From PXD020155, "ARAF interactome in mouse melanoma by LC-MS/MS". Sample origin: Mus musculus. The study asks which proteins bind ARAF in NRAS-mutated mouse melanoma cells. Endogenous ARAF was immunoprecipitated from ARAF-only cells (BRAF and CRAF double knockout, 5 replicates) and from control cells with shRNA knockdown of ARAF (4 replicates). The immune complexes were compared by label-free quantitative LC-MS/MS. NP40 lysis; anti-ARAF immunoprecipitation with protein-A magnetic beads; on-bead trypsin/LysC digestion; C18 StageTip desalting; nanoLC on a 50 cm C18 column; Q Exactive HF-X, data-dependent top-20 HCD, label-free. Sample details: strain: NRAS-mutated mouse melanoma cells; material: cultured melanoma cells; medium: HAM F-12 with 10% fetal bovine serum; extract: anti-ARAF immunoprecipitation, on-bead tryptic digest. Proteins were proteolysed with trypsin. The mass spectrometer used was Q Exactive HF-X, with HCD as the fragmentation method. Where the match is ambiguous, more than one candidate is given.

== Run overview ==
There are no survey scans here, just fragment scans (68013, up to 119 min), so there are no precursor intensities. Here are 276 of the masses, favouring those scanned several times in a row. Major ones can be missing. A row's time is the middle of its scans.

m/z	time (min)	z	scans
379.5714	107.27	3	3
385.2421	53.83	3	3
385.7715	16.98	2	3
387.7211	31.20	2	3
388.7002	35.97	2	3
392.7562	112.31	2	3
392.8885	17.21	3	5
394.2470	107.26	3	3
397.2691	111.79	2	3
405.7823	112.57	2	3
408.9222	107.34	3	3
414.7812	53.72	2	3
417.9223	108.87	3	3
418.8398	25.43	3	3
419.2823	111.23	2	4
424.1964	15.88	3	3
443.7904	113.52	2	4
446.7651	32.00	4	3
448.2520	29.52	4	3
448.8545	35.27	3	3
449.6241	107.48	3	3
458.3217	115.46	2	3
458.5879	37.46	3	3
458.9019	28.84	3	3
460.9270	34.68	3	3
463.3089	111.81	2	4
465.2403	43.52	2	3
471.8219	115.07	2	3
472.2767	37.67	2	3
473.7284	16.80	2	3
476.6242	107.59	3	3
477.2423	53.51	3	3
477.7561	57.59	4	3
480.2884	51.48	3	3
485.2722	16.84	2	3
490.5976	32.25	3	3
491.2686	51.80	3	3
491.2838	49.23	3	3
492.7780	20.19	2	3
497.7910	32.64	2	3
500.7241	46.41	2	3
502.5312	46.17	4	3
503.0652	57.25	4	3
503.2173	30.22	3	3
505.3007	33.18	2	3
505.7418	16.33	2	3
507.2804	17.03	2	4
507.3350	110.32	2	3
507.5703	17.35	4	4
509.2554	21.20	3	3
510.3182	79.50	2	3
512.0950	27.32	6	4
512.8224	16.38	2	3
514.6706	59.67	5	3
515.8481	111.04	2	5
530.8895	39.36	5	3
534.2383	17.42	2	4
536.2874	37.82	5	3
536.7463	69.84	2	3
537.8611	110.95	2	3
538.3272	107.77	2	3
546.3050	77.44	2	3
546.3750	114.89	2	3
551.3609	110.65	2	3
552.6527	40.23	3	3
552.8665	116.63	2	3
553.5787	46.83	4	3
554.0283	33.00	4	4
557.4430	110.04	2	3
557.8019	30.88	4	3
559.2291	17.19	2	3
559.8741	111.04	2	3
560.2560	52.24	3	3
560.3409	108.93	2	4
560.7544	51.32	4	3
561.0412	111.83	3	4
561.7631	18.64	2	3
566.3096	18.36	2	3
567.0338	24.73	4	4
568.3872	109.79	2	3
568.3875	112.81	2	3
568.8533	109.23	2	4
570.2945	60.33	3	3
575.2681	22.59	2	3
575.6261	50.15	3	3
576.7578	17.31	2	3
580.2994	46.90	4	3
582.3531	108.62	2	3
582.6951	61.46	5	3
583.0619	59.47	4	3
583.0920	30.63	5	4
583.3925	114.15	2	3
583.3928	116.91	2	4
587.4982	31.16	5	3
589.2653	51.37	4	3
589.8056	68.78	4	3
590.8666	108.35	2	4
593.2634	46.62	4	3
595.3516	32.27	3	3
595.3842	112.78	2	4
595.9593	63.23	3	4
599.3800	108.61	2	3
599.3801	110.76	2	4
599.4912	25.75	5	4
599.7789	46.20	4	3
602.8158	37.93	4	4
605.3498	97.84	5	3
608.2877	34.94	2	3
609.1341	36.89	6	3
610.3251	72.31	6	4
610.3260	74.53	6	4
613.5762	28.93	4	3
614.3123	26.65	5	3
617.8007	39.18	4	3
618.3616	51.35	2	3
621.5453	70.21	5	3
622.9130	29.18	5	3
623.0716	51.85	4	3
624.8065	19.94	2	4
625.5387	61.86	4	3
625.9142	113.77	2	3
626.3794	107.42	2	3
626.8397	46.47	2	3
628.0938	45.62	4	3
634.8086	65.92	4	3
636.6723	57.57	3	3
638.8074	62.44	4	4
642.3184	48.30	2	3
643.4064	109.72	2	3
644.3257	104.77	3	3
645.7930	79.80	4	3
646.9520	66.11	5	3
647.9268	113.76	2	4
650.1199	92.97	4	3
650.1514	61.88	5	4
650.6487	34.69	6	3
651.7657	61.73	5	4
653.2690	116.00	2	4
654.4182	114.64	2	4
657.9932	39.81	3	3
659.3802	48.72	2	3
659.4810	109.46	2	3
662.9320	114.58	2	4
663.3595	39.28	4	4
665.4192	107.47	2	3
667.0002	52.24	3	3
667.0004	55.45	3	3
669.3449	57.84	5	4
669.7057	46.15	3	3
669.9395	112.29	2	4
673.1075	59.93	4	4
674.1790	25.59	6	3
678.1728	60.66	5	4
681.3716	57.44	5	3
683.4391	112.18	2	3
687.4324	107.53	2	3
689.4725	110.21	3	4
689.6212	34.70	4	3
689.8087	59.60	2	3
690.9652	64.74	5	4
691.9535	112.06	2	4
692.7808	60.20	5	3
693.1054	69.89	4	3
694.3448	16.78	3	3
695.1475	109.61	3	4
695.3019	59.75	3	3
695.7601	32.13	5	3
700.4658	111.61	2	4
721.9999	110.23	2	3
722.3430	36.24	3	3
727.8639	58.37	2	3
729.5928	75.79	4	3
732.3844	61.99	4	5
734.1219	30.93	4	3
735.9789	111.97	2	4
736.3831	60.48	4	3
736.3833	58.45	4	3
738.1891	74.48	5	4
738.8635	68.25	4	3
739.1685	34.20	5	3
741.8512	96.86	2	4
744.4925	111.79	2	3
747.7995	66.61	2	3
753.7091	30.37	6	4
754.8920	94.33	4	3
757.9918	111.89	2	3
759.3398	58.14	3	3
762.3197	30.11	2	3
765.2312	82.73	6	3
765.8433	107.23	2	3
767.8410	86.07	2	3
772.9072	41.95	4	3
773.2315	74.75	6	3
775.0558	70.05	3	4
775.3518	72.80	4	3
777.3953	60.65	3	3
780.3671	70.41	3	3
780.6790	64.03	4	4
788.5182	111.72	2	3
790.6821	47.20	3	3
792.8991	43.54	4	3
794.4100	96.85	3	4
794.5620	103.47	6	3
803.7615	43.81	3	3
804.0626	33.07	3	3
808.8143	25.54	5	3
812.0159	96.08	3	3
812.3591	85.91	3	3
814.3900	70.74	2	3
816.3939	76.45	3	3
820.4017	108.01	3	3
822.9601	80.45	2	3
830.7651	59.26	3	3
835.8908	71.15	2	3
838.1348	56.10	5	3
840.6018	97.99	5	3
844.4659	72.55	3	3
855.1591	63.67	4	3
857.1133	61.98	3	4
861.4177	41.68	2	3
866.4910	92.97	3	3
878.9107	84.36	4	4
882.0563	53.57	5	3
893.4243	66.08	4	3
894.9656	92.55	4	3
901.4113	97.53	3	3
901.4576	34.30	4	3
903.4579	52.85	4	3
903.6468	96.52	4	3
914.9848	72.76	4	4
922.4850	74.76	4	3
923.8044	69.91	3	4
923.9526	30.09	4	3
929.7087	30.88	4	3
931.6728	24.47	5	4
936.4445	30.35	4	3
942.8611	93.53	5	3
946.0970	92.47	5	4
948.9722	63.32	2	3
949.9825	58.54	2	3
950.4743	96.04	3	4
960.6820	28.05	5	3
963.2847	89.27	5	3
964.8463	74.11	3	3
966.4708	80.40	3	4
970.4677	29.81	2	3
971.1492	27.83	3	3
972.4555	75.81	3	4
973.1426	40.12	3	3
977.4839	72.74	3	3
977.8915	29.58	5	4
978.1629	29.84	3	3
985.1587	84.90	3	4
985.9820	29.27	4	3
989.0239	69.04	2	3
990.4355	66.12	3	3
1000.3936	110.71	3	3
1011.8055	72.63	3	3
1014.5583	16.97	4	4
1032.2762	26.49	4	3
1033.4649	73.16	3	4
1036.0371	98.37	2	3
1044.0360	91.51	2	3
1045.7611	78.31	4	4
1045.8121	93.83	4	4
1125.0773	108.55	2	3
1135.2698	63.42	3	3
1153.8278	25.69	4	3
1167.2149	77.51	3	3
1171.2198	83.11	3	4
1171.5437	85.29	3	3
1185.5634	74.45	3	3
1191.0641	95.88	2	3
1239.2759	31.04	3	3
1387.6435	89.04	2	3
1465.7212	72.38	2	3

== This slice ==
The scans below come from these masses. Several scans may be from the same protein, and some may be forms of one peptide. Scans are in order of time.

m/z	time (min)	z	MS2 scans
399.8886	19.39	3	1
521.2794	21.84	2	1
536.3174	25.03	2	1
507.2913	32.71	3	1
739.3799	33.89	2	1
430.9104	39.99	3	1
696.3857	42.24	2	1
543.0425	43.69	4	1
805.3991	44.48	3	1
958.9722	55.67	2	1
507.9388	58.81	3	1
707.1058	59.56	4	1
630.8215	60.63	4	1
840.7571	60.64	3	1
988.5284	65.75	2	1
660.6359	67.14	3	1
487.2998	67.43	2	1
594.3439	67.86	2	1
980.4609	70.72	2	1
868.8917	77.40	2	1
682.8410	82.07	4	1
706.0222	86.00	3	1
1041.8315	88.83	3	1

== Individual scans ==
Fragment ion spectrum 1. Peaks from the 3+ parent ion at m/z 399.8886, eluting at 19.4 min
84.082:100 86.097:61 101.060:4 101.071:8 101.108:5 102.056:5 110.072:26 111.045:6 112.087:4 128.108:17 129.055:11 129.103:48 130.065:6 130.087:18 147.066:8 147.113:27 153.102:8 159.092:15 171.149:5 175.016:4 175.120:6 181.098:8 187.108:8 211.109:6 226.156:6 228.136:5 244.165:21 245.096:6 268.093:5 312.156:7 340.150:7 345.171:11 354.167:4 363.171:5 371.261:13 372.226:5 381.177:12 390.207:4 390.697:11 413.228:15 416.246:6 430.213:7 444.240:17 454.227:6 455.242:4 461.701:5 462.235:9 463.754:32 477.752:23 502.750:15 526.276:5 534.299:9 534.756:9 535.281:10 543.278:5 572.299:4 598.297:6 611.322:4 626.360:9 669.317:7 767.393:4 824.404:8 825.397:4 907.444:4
Labelled peaks: y1 147.11, y2 244.17, y3++ 187.11, y5 626.36, b3 345.17, b4 444.24, b5 572.30, b7++ 413.23, b8++ 477.75, b9++ 526.28, y1-H2O 129.10, y1-NH3 130.09, y2-H2O 226.16, a4 416.25, Imm-K-NH3 84.08, Imm-Q 101.07, Imm-K 101.11, Imm-E 102.06, Imm-R-NH3 112.09
Interpretation: RMGVQPREPK (99%)
Protein: Tectonin beta-propeller repeat-containing protein 1 (Tecpr1, Q80VP0)

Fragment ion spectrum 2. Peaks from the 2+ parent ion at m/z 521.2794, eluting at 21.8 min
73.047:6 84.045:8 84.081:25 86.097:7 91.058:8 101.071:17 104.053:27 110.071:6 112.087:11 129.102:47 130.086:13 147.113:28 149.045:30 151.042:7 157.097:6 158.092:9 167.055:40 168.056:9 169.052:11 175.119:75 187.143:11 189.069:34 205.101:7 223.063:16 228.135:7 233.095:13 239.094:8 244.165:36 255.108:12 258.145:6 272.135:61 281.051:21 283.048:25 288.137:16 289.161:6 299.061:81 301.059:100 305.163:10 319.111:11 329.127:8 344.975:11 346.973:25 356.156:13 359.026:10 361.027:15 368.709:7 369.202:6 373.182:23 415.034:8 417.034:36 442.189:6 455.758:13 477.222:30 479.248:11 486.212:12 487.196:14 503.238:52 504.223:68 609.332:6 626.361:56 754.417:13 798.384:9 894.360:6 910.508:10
Relative to scan 1, the neutral mass is about 156.10 Da lighter. The peaks in common include scan 1's y1, y2 and y5. Moved by the same mass: that scan's b3 to 189.07 (b2 here), b4 to 288.14 (b3 here).
Labelled peaks: y1 147.11, y2 244.17, y5 626.36, y6 754.42, y8 910.51, y8++ 455.76, b2 189.07, b3 288.14, b7 798.38, y1-H2O 129.10, y1-NH3 130.09, y5-NH3 609.33, y6-H2O++ 368.71, y6-NH3++ 369.20, Imm-E-H2O 84.05, Imm-K-NH3 84.08, Imm-Q 101.07, Imm-M 104.05, Imm-R-NH3 112.09
Interpretation: MGVQPREPK (99%)
Protein: Tectonin beta-propeller repeat-containing protein 1 (Tecpr1, Q80VP0)

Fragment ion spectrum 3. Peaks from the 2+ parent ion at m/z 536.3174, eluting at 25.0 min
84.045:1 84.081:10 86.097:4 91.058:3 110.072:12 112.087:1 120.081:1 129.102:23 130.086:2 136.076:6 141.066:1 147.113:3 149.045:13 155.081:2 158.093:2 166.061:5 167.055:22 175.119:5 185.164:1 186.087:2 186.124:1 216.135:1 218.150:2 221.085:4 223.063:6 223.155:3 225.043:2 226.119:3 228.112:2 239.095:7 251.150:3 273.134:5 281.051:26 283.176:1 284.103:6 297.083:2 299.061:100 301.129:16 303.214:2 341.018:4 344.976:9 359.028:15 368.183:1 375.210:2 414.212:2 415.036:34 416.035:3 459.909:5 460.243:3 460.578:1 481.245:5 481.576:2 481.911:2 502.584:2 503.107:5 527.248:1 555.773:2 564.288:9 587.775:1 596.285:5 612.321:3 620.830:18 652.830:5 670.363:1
Labelled peaks: y1 147.11, y2 303.21, b2 186.09, y1-H2O 129.10, y1-NH3 130.09, a2 158.09, Imm-Q-NH3 84.05, Imm-K-NH3 84.08, Imm-L/I 86.10, Imm-R-NH3 112.09
Interpretation: NAASQLAIRK (50%)
Protein: Large ribosomal subunit protein mL45 (Mrpl45, Q9D0Q7), if the peptide is right

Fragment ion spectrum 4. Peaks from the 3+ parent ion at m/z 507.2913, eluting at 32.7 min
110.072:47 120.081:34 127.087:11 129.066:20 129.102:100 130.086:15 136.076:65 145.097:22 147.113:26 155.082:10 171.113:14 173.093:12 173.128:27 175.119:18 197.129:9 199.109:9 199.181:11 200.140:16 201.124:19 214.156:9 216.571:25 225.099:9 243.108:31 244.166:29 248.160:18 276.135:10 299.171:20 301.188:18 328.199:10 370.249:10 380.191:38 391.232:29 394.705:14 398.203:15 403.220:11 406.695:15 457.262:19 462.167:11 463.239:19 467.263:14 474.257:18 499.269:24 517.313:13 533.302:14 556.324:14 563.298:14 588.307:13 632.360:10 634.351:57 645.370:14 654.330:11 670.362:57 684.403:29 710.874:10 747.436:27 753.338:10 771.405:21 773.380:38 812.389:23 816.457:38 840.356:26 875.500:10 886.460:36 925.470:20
Labelled peaks: y1 147.11, y2 248.16, y4 533.30, y5 634.35, y6 747.44, y7 875.50, y10++ 632.36, b3 370.25, b4 517.31, b5 645.37, y1-H2O 129.10, y1-NH3 130.09, b2-H2O++ 120.08
Interpretation: KQIFQQLTERTK (99%)
Protein: Tectonin beta-propeller repeat-containing protein 1 (Tecpr1, Q80VP0)
Another precursor seems to contribute: LARASGNYATVISHNPETK/4 at m/z 508.02, with y4 474.26, b7 670.36, y7 812.39, y8 925.47

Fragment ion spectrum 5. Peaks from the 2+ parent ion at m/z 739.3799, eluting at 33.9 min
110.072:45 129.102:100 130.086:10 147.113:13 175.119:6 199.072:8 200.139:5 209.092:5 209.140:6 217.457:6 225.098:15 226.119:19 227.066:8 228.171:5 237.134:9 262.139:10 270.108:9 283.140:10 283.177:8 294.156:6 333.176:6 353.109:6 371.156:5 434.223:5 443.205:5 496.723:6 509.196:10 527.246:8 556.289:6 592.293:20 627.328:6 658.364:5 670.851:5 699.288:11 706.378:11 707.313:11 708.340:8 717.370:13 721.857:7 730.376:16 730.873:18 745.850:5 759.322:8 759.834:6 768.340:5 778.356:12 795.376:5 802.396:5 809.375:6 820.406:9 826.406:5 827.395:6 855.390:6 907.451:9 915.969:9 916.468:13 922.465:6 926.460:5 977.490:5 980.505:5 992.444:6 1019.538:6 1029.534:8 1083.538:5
Labelled peaks: y1 175.12, y5 658.36, y7 922.47, y10++ 627.33, y11++ 670.85, b2 225.10, b4 443.21, b5 556.29, b7 820.41, b7-H2O 802.40, p-H2O++ 730.38, p-NH3++ 730.87, Imm-H 110.07
Interpretation: HSFALYTPERTR (99%)
Protein: Tectonin beta-propeller repeat-containing protein 1 (Tecpr1, Q80VP0)

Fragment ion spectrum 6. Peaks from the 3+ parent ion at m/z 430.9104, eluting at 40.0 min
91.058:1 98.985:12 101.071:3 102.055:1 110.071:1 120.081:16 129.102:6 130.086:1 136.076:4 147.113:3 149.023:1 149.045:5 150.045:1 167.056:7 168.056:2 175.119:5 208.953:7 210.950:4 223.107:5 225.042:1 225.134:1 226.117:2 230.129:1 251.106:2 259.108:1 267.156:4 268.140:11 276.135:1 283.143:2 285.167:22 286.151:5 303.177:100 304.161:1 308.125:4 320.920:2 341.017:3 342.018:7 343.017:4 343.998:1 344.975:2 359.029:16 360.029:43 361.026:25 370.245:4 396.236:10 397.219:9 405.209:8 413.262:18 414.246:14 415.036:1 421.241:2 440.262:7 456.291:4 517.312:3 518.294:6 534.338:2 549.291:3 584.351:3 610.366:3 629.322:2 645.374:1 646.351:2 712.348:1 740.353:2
Against scan 4, the neutral mass is about 229.14 Da lighter. Shared peaks include scan 4's b3, b4 and b5. Shifted by that mass: scan 4's y4 to 304.16 (y2 here), y5 to 405.21 (y3 here), y6 to 518.29 (y4 here), y7 to 646.35 (y5 here).
Labelled peaks: y1 175.12, y2 304.16, y3 405.21, y4 518.29, y5 646.35, b3 370.25, b4 517.31, b5 645.37, y2-H2O 286.15, y5-NH3 629.32, b2-H2O++ 120.08, Imm-Q 101.07, Imm-E 102.06
Interpretation: KQIFQQLTER (90%)
Protein: Tectonin beta-propeller repeat-containing protein 1 (Tecpr1, Q80VP0)

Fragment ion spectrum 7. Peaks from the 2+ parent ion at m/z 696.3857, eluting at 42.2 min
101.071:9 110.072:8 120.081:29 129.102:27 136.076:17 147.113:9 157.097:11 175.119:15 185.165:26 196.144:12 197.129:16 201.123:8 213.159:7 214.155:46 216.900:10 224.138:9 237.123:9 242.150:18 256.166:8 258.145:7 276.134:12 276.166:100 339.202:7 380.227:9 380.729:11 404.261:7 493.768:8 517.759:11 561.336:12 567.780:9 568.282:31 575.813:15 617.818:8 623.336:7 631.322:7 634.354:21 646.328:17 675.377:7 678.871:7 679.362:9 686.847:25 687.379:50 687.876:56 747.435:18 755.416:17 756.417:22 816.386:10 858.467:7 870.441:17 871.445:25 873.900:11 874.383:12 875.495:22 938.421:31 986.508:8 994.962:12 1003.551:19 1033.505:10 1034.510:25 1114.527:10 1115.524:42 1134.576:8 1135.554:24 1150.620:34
Compared with scan 4, this peptide measures about 128.10 Da lighter. The peaks in common include scan 4's y1, y5, y6 and y7. Shifted by that mass: scan 4's b3 to 242.15 (b2 here).
Labelled peaks: y1 147.11, y3 404.26, y5 634.35, y6 747.44, y7 875.50, y8 1003.55, y9 1150.62, y9++ 575.81, b2 242.15, b10++ 623.34, y1-H2O 129.10, y7-NH3 858.47, y8-NH3++ 493.77, b2-H2O 224.14, a1 101.07, a2 214.16, p-H2O++ 687.38, p-NH3++ 687.88, Imm-F 120.08
Interpretation: QIFQQLTERTK (99%)
Protein: Tectonin beta-propeller repeat-containing protein 1 (Tecpr1, Q80VP0)

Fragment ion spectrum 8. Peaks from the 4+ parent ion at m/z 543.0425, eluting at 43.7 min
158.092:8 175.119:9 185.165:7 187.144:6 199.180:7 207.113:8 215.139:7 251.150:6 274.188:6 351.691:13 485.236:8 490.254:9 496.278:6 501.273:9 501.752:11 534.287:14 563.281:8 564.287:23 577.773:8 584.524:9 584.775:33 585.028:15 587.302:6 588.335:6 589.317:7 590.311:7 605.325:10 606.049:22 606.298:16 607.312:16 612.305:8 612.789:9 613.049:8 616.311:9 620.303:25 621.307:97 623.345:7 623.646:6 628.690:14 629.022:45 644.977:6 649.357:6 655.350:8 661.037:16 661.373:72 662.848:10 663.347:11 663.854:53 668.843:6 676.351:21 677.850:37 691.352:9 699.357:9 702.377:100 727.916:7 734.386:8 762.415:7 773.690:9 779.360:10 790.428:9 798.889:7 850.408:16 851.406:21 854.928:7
Labelled peaks: y6 534.29, y7 605.33, y8 702.38, y8++ 351.69, b10++ 564.29, b11++ 621.31, b12++ 677.85, b13++ 734.39, b11-H2O++ 612.31, b11-NH3++ 612.79, b12-H2O++ 668.84, int(PASTGA) 485.24
Interpretation: LW(ox)RDGRGAAQNIIPASTGAAK (35%)
Protein: Glyceraldehyde-3-phosphate dehydrogenase (Gapdh, P16858), if the peptide is right

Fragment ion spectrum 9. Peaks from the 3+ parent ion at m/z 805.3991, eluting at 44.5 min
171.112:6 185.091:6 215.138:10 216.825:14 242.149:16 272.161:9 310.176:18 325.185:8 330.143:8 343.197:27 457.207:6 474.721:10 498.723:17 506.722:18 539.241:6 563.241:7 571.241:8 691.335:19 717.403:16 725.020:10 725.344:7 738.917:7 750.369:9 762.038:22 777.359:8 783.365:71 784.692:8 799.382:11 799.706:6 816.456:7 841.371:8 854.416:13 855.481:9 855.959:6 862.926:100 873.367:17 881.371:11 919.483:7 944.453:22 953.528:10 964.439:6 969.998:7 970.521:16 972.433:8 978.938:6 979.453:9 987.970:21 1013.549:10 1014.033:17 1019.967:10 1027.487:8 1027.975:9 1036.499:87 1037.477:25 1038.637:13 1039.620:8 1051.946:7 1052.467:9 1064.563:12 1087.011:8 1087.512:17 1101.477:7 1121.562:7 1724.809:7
Labelled peaks: y6 717.40, y7 816.46, y8 953.53, y13++ 750.37, y15++ 862.93, y16++ 944.45, y17++ 987.97, y18++ 1036.50, y19++ 1087.01, y19+++ 725.02, b3 242.15, b4 343.20, y9-H2O 1064.56, y15-NH3++ 854.42, y17-NH3++ 979.45, y18-H2O++ 1027.49, y18-NH3++ 1027.98, b4-H2O 325.19, int(GI) 171.11, int(PS) 185.09, int(IT) 215.14, int(GIT) 272.16, y19++ isotope 1087.51
Interpretation: AGITPSYPQGSSWEHVSNNVRK (90%)
Protein: Tectonin beta-propeller repeat-containing protein 1 (Tecpr1, Q80VP0)

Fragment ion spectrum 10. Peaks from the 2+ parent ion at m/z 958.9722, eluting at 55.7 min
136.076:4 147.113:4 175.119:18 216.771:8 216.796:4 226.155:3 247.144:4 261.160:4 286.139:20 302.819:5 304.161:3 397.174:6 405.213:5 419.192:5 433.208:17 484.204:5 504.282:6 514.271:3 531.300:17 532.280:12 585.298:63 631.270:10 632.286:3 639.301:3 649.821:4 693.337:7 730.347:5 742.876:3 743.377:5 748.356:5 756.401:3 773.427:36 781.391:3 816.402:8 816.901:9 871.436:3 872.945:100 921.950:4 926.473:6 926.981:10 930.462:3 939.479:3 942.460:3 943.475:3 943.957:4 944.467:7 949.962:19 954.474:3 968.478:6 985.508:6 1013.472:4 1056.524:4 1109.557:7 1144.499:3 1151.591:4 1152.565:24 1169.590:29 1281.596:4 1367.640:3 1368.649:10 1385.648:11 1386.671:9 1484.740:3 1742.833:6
Labelled peaks: y1 175.12, y2 304.16, y4 531.30, y6 773.43, y8 985.51, y10 1169.59, y10++ 585.30, y11++ 649.82, y12++ 693.34, y13 1484.74, y13++ 742.88, y14++ 816.40, y15++ 872.95, y16++ 930.46, b3 286.14, b4 433.21, b5 532.28, b7 748.36, b16 1742.83, y6-NH3 756.40, y7-NH3 871.44, y8-NH3 968.48, y10-H2O 1151.59, y10-NH3 1152.57, y11-NH3 1281.60, y12-H2O 1367.64, y16-NH3++ 921.95, b5-H2O 514.27, b7-H2O 730.35, b13-H2O 1368.65, a4 405.21, a5 504.28, p-H2O++ 949.96, int(FV) 247.14, int(IF) 261.16, int(PSPD) 397.17, int(PSPDLE) 639.30, y14++ isotope 816.90
Interpretation: GDIFVSEPSPDLEARER (99%)
Protein: Tectonin beta-propeller repeat-containing protein 1 (Tecpr1, Q80VP0)

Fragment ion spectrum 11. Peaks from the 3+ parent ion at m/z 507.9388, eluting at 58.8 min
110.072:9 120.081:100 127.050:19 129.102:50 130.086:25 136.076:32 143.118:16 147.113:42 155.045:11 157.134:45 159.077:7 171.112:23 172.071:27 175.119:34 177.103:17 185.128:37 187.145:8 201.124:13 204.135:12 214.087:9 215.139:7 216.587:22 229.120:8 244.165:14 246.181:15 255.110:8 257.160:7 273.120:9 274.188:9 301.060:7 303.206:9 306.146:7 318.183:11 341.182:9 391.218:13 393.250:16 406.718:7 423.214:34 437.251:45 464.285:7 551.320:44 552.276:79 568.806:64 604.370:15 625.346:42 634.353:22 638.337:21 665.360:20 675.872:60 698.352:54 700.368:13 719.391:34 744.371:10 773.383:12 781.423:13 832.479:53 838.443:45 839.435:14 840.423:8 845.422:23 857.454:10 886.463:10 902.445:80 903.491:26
Labelled peaks: y1 175.12, y2 274.19, y3 437.25, y4 552.28, y5 665.36, y9++ 568.81, y10++ 625.35, y11++ 675.87, b2 172.07, b3 273.12, b7 744.37, b8 857.45, y2-NH3 257.16, b2-NH3 155.05, b3-H2O 255.11, b8-H2O 839.44, b8-NH3 840.42, Imm-Y 136.08
Interpretation: GNTLSRDLIDYVR (99%)
Protein: Nucleolar protein 16 (Nop16, Q9CPT5)
Another precursor seems to contribute: LGFM(ox)SAFVK/2 at m/z 508.27, with y1 147.11, b2 171.11, y2 246.18, b3 318.18, y3 393.25, y4 464.29, y5 551.32, y6 698.35, y7 845.42, y8 902.45

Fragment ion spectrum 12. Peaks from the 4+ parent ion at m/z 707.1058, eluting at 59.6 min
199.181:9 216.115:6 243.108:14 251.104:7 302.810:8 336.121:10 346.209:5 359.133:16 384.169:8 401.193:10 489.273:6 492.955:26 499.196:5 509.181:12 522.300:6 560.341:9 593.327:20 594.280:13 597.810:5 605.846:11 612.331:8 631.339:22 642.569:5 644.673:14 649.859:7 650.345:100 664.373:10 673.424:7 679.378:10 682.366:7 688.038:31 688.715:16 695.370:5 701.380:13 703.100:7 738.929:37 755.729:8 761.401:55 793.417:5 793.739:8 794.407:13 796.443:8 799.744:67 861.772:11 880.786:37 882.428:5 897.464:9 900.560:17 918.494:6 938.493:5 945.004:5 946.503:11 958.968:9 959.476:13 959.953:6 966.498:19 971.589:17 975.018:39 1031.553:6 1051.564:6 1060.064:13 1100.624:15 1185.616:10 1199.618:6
Labelled peaks: y13++ 738.93, y13+++ 492.96, y14++ 796.44, y15+++ 593.33, y16+++ 612.33, y17++ 946.50, y17+++ 631.34, y18++ 975.02, y18+++ 650.35, y19++ 1031.55, y19+++ 688.04, y20++ 1060.06, y21+++ 761.40, y22+++ 799.74, y23+++ 861.77, y24+++ 880.79, b3 243.11, y18-NH3++ 966.50, y20-NH3++ 1051.56, int(DYG) 336.12, int(GWD) 359.13
Interpretation: GQGWDYGIGGGWDHISVRANATRVPR (90%)
Protein: Tectonin beta-propeller repeat-containing protein 1 (Tecpr1, Q80VP0)

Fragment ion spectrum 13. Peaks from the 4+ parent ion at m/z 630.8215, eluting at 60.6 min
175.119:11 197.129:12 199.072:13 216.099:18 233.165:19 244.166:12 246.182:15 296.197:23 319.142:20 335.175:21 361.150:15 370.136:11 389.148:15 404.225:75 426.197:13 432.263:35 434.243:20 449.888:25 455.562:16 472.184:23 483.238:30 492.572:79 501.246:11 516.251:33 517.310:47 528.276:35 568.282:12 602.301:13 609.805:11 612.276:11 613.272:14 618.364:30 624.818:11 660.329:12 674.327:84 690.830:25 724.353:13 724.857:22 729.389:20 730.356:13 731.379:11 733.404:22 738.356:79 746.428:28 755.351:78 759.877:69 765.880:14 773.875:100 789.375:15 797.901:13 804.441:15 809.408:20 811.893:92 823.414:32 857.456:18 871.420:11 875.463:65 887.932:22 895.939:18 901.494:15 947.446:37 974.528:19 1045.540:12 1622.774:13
Labelled peaks: y2 246.18, y3 432.26, y5 618.36, y6 746.43, y7 875.46, y8 974.53, b4 528.28, b9++ 609.81, b10++ 674.33, b10+++ 449.89, b11++ 738.36, b11+++ 492.57, b12++ 773.88, b12+++ 516.25, b13++ 823.41, b14++ 887.93, y6-NH3 729.39, y7-H2O 857.46, y12-NH3++ 724.86, int(QS) 216.10, int(QSVW) 501.25
Interpretation: RELESFRHYEQAVEQSVWVK (99%)
Protein: Tectonin beta-propeller repeat-containing protein 1 (Tecpr1, Q80VP0)

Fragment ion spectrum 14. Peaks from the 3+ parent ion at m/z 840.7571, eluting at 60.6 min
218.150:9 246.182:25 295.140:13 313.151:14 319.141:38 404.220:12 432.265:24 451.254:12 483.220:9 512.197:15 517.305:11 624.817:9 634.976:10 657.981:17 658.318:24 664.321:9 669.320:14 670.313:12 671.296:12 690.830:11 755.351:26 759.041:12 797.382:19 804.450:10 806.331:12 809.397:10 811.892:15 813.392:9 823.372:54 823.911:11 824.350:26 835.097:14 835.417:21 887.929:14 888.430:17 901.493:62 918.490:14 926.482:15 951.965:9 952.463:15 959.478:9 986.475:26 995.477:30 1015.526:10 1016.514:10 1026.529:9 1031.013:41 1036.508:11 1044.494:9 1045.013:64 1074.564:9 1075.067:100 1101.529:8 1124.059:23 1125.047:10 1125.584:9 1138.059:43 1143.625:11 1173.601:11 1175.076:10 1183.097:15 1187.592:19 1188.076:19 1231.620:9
The same neutral mass as scan 13, in a different charge state and at about the same time. Shared peaks include scan 13's b14++, y2 and y3.
Labelled peaks: y2 246.18, y3 432.27, b7 918.49, b14++ 887.93, b15++ 951.97, b16++ 995.48, b17++ 1045.01, b18++ 1138.06, b19++ 1187.59, y19-H2O++ 1173.60, b16-H2O++ 986.48, b17-NH3++ 1036.51, p-NH3+++ 835.10, b14++ isotope 888.43, b15++ isotope 952.46
Interpretation: RELESFRHYEQAVEQSVWVK (90%)
Protein: Tectonin beta-propeller repeat-containing protein 1 (Tecpr1, Q80VP0)

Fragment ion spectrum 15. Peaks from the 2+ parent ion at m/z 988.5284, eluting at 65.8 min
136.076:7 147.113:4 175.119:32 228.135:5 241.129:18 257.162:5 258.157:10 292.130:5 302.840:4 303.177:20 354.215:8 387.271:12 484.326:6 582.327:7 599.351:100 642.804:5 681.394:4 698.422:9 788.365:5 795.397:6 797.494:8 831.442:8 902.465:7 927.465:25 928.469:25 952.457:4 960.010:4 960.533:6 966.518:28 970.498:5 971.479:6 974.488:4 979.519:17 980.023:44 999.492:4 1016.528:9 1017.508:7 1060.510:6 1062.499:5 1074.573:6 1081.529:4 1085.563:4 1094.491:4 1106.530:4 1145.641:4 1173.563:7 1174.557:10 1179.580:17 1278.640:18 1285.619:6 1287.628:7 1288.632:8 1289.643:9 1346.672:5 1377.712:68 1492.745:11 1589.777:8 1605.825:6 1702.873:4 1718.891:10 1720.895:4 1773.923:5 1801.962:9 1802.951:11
Labelled peaks: y1 175.12, y3 387.27, y7 831.44, y8 902.47, y9 1016.53, y10 1179.58, y11 1278.64, y12 1377.71, y13 1492.75, y14 1605.83, y15 1718.89, b2 258.16, b4 484.33, b5 599.35, b6 698.42, b7 797.49, b8 960.53, b9 1074.57, b10 1145.64, b14 1589.78, b14++ 795.40, b15 1702.87, b16 1801.96, y2-NH3 257.16, y9-NH3 999.49, b2-NH3 241.13, b3-NH3 354.22, b5-NH3 582.33, b6-NH3 681.39, p-H2O++ 979.52, p-NH3++ 980.02, Imm-Y 136.08, b16 isotope 1802.95
Interpretation: TRIIDVVYNASNNELVR (99%)
Protein: Small ribosomal subunit protein eS8 (Rps8, P62242)

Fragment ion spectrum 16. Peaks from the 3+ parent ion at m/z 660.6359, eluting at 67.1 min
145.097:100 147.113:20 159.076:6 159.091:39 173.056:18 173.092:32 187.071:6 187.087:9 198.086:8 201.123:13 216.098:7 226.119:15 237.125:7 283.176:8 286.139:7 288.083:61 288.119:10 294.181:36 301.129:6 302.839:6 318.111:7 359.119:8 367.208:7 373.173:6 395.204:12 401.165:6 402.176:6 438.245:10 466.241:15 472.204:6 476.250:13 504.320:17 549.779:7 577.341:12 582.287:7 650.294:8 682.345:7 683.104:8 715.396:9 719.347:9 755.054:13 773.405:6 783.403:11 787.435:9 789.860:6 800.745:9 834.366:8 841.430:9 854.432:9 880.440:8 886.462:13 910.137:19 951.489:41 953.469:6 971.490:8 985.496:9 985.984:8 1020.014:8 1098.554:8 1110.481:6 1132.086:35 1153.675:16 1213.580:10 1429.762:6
Labelled peaks: y1 147.11, y5 682.35, y6 783.40, y7 854.43, y8 951.49, y8++ 476.25, y9 1098.55, y9++ 549.78, y10 1213.58, y13++ 789.86, b3 301.13, b4 402.18, int(AMD) 318.11, Imm-W 159.09
Interpretation: GGWTYAMDFPATYTRDK (99%)
Protein: Tectonin beta-propeller repeat-containing protein 1 (Tecpr1, Q80VP0)
Another precursor seems to contribute: TADGDLAGTVHPQLQDHDFEPLRPGEPIFK/5 at m/z 660.93, with b2 173.09, b3 288.12, y2 294.18, y4 504.32, y7 787.44, y10 1153.68

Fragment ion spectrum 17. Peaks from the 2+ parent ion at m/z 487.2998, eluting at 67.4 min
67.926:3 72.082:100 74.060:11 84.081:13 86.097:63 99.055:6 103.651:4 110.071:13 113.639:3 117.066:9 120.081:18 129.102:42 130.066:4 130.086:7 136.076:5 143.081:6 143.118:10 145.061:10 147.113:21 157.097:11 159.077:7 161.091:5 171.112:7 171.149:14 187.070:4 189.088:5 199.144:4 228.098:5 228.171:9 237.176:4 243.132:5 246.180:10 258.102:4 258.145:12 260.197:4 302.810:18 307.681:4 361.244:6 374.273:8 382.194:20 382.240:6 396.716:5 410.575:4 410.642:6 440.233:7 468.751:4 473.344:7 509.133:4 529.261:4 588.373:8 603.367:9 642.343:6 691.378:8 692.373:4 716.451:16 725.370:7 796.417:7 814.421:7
Labelled peaks: y1 147.11, y2 260.20, y3 361.24, y5 603.37, y6 716.45, b2 145.06, b3 258.15, y1-H2O 129.10, y1-NH3 130.09, a2 117.07, Imm-T 74.06, Imm-K-NH3 84.08, Imm-L/I 86.10
Interpretation: SGLLEITLK (99%)
Protein: CLOCK-interacting pacemaker (Cipc, Q8R0W1)

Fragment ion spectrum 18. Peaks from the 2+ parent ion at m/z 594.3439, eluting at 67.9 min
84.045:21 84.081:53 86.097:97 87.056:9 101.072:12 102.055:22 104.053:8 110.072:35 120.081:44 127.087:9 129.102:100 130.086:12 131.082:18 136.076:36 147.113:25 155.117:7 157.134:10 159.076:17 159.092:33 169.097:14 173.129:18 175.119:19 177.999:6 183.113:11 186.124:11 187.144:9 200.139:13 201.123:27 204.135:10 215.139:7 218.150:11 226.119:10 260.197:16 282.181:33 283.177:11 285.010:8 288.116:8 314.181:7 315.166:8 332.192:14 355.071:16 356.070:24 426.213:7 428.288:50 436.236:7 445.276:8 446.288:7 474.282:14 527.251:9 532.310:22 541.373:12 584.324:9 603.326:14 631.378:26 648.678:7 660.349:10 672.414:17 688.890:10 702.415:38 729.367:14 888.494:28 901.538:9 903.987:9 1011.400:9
Labelled peaks: y1 147.11, y2 204.14, y3 332.19, y4 445.28, y5 532.31, y6 631.38, y7 702.42, y8 888.49, b2 201.12, y1-H2O 129.10, y1-NH3 130.09, y2-H2O 186.12, y3-H2O 314.18, y3-NH3 315.17, y8-NH3++ 436.24, b2-H2O 183.11, b3-H2O 282.18, a2 173.13, Imm-Q-NH3 84.05, Imm-K-NH3 84.08, Imm-L/I 86.10, Imm-Q 101.07, Imm-W 159.09
Interpretation: LSVWAVSLQGK (99%)
Protein: Tectonin beta-propeller repeat-containing protein 1 (Tecpr1, Q80VP0)

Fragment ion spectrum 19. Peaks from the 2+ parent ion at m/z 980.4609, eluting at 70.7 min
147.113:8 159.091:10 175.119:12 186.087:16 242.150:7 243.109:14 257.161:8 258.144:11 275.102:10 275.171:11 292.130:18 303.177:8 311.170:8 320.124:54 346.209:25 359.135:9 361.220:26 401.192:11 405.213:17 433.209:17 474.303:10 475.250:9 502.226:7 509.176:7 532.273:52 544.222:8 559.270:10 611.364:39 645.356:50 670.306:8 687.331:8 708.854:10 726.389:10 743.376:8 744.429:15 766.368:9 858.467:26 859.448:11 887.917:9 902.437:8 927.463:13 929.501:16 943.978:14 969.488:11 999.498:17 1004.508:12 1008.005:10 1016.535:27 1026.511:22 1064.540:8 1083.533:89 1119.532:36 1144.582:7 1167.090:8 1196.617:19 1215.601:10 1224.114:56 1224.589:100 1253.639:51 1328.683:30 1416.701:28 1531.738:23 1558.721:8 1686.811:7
Labelled peaks: y1 175.12, y3 361.22, y4 474.30, y5 611.36, y6 726.39, y8 969.49, y9 1026.51, y10 1083.53, y11 1196.62, y12 1253.64, y13 1416.70, y13++ 708.85, y14 1531.74, y14++ 766.37, y16++ 887.92, b2 186.09, b3 243.11, y2-NH3 257.16, int(GWD) 359.14, Imm-W 159.09
Interpretation: GQGWDYGIGGGWDHISVR (99%)
Protein: Tectonin beta-propeller repeat-containing protein 1 (Tecpr1, Q80VP0)

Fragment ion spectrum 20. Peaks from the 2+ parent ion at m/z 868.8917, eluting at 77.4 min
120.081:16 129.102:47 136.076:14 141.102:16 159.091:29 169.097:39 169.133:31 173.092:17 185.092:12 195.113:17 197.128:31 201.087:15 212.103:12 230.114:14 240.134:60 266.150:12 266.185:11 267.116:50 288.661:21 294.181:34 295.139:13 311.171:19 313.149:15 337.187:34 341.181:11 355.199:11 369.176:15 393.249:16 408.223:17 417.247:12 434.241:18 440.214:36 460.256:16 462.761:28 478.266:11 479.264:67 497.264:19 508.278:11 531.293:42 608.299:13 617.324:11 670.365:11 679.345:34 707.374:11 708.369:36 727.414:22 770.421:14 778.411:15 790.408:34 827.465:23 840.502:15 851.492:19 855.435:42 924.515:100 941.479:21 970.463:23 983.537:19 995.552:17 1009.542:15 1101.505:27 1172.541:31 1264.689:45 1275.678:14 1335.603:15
Compared with scan 16, this peptide measures about 243.12 Da lighter. Shifted by that mass: that scan's y8 to 708.37 (y6 here), y9 to 855.44 (y7 here), y10 to 970.46 (y8 here).
Labelled peaks: y6 708.37, y7 855.44, y8 970.46, y9 1101.51, y10 1172.54, y11 1335.60, Imm-F 120.08, Imm-Y 136.08, Imm-W 159.09
Interpretation: GGWTYAMDFPATYTR (90%)
Protein: Tectonin beta-propeller repeat-containing protein 1 (Tecpr1, Q80VP0)

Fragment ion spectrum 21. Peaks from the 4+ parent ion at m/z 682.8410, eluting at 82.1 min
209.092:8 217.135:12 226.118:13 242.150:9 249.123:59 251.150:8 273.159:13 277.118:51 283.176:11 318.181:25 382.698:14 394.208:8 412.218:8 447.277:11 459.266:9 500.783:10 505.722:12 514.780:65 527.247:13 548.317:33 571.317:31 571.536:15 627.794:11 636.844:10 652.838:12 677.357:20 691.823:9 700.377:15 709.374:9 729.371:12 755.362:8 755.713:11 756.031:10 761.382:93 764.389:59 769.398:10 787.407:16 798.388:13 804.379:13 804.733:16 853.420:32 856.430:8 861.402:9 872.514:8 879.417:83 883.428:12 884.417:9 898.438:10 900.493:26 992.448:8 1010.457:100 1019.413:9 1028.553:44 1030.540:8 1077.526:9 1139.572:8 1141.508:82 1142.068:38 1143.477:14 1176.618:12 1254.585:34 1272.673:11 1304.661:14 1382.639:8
Labelled peaks: y5 548.32, y6 677.36, y7 764.39, y7++ 382.70, y8 879.42, y9 1010.46, y11 1254.59, y11++ 627.79, y12 1382.64, y12++ 691.82, y20+++ 761.38, y22+++ 853.42, b3 318.18, y9-H2O 992.45, b13-NH3++ 729.37, int(IQ) 242.15, int(FE-CO) 249.12, int(FE) 277.12, int(PFGRIE) 700.38
Interpretation: GIFEPFGRIESIQLMMDSETGRSK (99%)
Protein: RNA-binding protein 39 (Rbm39, Q8VH51)

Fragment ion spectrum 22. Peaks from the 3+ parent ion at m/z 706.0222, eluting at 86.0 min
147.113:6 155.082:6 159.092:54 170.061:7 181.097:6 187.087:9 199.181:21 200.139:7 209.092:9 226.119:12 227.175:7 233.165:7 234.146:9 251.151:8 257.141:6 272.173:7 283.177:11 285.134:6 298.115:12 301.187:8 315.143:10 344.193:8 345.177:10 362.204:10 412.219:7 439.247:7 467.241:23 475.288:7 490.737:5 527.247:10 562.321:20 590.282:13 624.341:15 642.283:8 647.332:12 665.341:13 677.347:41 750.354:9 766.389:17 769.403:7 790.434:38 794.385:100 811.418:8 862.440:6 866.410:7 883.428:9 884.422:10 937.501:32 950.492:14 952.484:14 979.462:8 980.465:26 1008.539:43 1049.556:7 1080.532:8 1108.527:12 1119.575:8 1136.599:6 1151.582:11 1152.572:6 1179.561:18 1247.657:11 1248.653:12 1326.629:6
Labelled peaks: y1 147.11, y2 234.15, y3 362.20, y4 475.29, y5 562.32, y6 677.35, y7 790.43, y8 937.50, y9 1008.54, y10 1136.60, b3 467.24, b5 665.34, b6 794.39, b7 980.47, b7++ 490.74, b8 1108.53, b9 1179.56, b9++ 590.28, b10 1326.63, y3-H2O 344.19, y3-NH3 345.18, y10-NH3 1119.58, b5-H2O 647.33, a3 439.25, a6 766.39, a8 1080.53, Imm-W 159.09
Interpretation: RFYPTEWQAFIDSLQSK (99%)
Protein: Nucleolar protein 16 (Nop16, Q9CPT5)

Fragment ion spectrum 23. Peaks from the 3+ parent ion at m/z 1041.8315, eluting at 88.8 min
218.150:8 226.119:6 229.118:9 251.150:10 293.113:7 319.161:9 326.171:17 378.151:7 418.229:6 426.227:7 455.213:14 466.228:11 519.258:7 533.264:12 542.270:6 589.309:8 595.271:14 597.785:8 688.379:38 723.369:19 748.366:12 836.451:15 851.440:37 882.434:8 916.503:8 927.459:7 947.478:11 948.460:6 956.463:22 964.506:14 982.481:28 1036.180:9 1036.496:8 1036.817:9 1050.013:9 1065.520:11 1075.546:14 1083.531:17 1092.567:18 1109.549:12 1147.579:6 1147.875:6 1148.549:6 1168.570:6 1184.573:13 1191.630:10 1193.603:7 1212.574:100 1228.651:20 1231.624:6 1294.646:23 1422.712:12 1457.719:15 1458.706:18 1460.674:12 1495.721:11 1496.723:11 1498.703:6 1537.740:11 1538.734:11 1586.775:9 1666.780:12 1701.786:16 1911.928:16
Labelled peaks: -
Interpretation: none found

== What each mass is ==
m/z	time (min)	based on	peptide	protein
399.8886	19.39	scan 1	RMGVQPREPK	Tecpr1
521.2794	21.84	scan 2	MGVQPREPK	Tecpr1
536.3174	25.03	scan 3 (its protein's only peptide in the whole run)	NAASQLAIRK (uncertain)	Mrpl45, if the peptide is right (rests on one peptide)
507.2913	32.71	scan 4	KQIFQQLTERTK	Tecpr1
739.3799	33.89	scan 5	HSFALYTPERTR	Tecpr1
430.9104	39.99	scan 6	KQIFQQLTER	Tecpr1
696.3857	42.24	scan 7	QIFQQLTERTK	Tecpr1
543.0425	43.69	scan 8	LW(ox)RDGRGAAQNIIPASTGAAK (only a guess)	Gapdh, if the peptide is right
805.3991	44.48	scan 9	AGITPSYPQGSSWEHVSNNVRK	Tecpr1
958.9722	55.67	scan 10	GDIFVSEPSPDLEARER	Tecpr1
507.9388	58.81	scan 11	GNTLSRDLIDYVR	Nop16
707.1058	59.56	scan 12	GQGWDYGIGGGWDHISVRANATRVPR	Tecpr1
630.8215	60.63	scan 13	RELESFRHYEQAVEQSVWVK	Tecpr1
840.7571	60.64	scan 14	RELESFRHYEQAVEQSVWVK	Tecpr1
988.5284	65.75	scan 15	TRIIDVVYNASNNELVR	Rps8
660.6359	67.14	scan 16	GGWTYAMDFPATYTRDK	Tecpr1
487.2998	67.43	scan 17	SGLLEITLK	Cipc
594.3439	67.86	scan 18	LSVWAVSLQGK	Tecpr1
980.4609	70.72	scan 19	GQGWDYGIGGGWDHISVR	Tecpr1
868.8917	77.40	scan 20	GGWTYAMDFPATYTR	Tecpr1
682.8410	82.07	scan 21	GIFEPFGRIESIQLMMDSETGRSK	Rbm39
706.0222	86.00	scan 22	RFYPTEWQAFIDSLQSK	Nop16
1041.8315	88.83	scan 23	unassigned	-

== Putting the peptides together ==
- Scans 1, 2, 4, 5, 6, 7, 9, 10, 12, 13, 14, 16, 18, 19 and 20: 14 peptides of Tectonin beta-propeller repeat-containing protein 1 (Tecpr1, Q80VP0). These scans cover residues 136-152, 209-219, 585-616, 684-695, 743-759, 1064-1085 and 1115-1150 of its 1166 residues.
- Scans 11 and 22: 2 peptides of Nucleolar protein 16 (Nop16, Q9CPT5). These scans cover residues 108-120 and 157-173 of its 178 residues.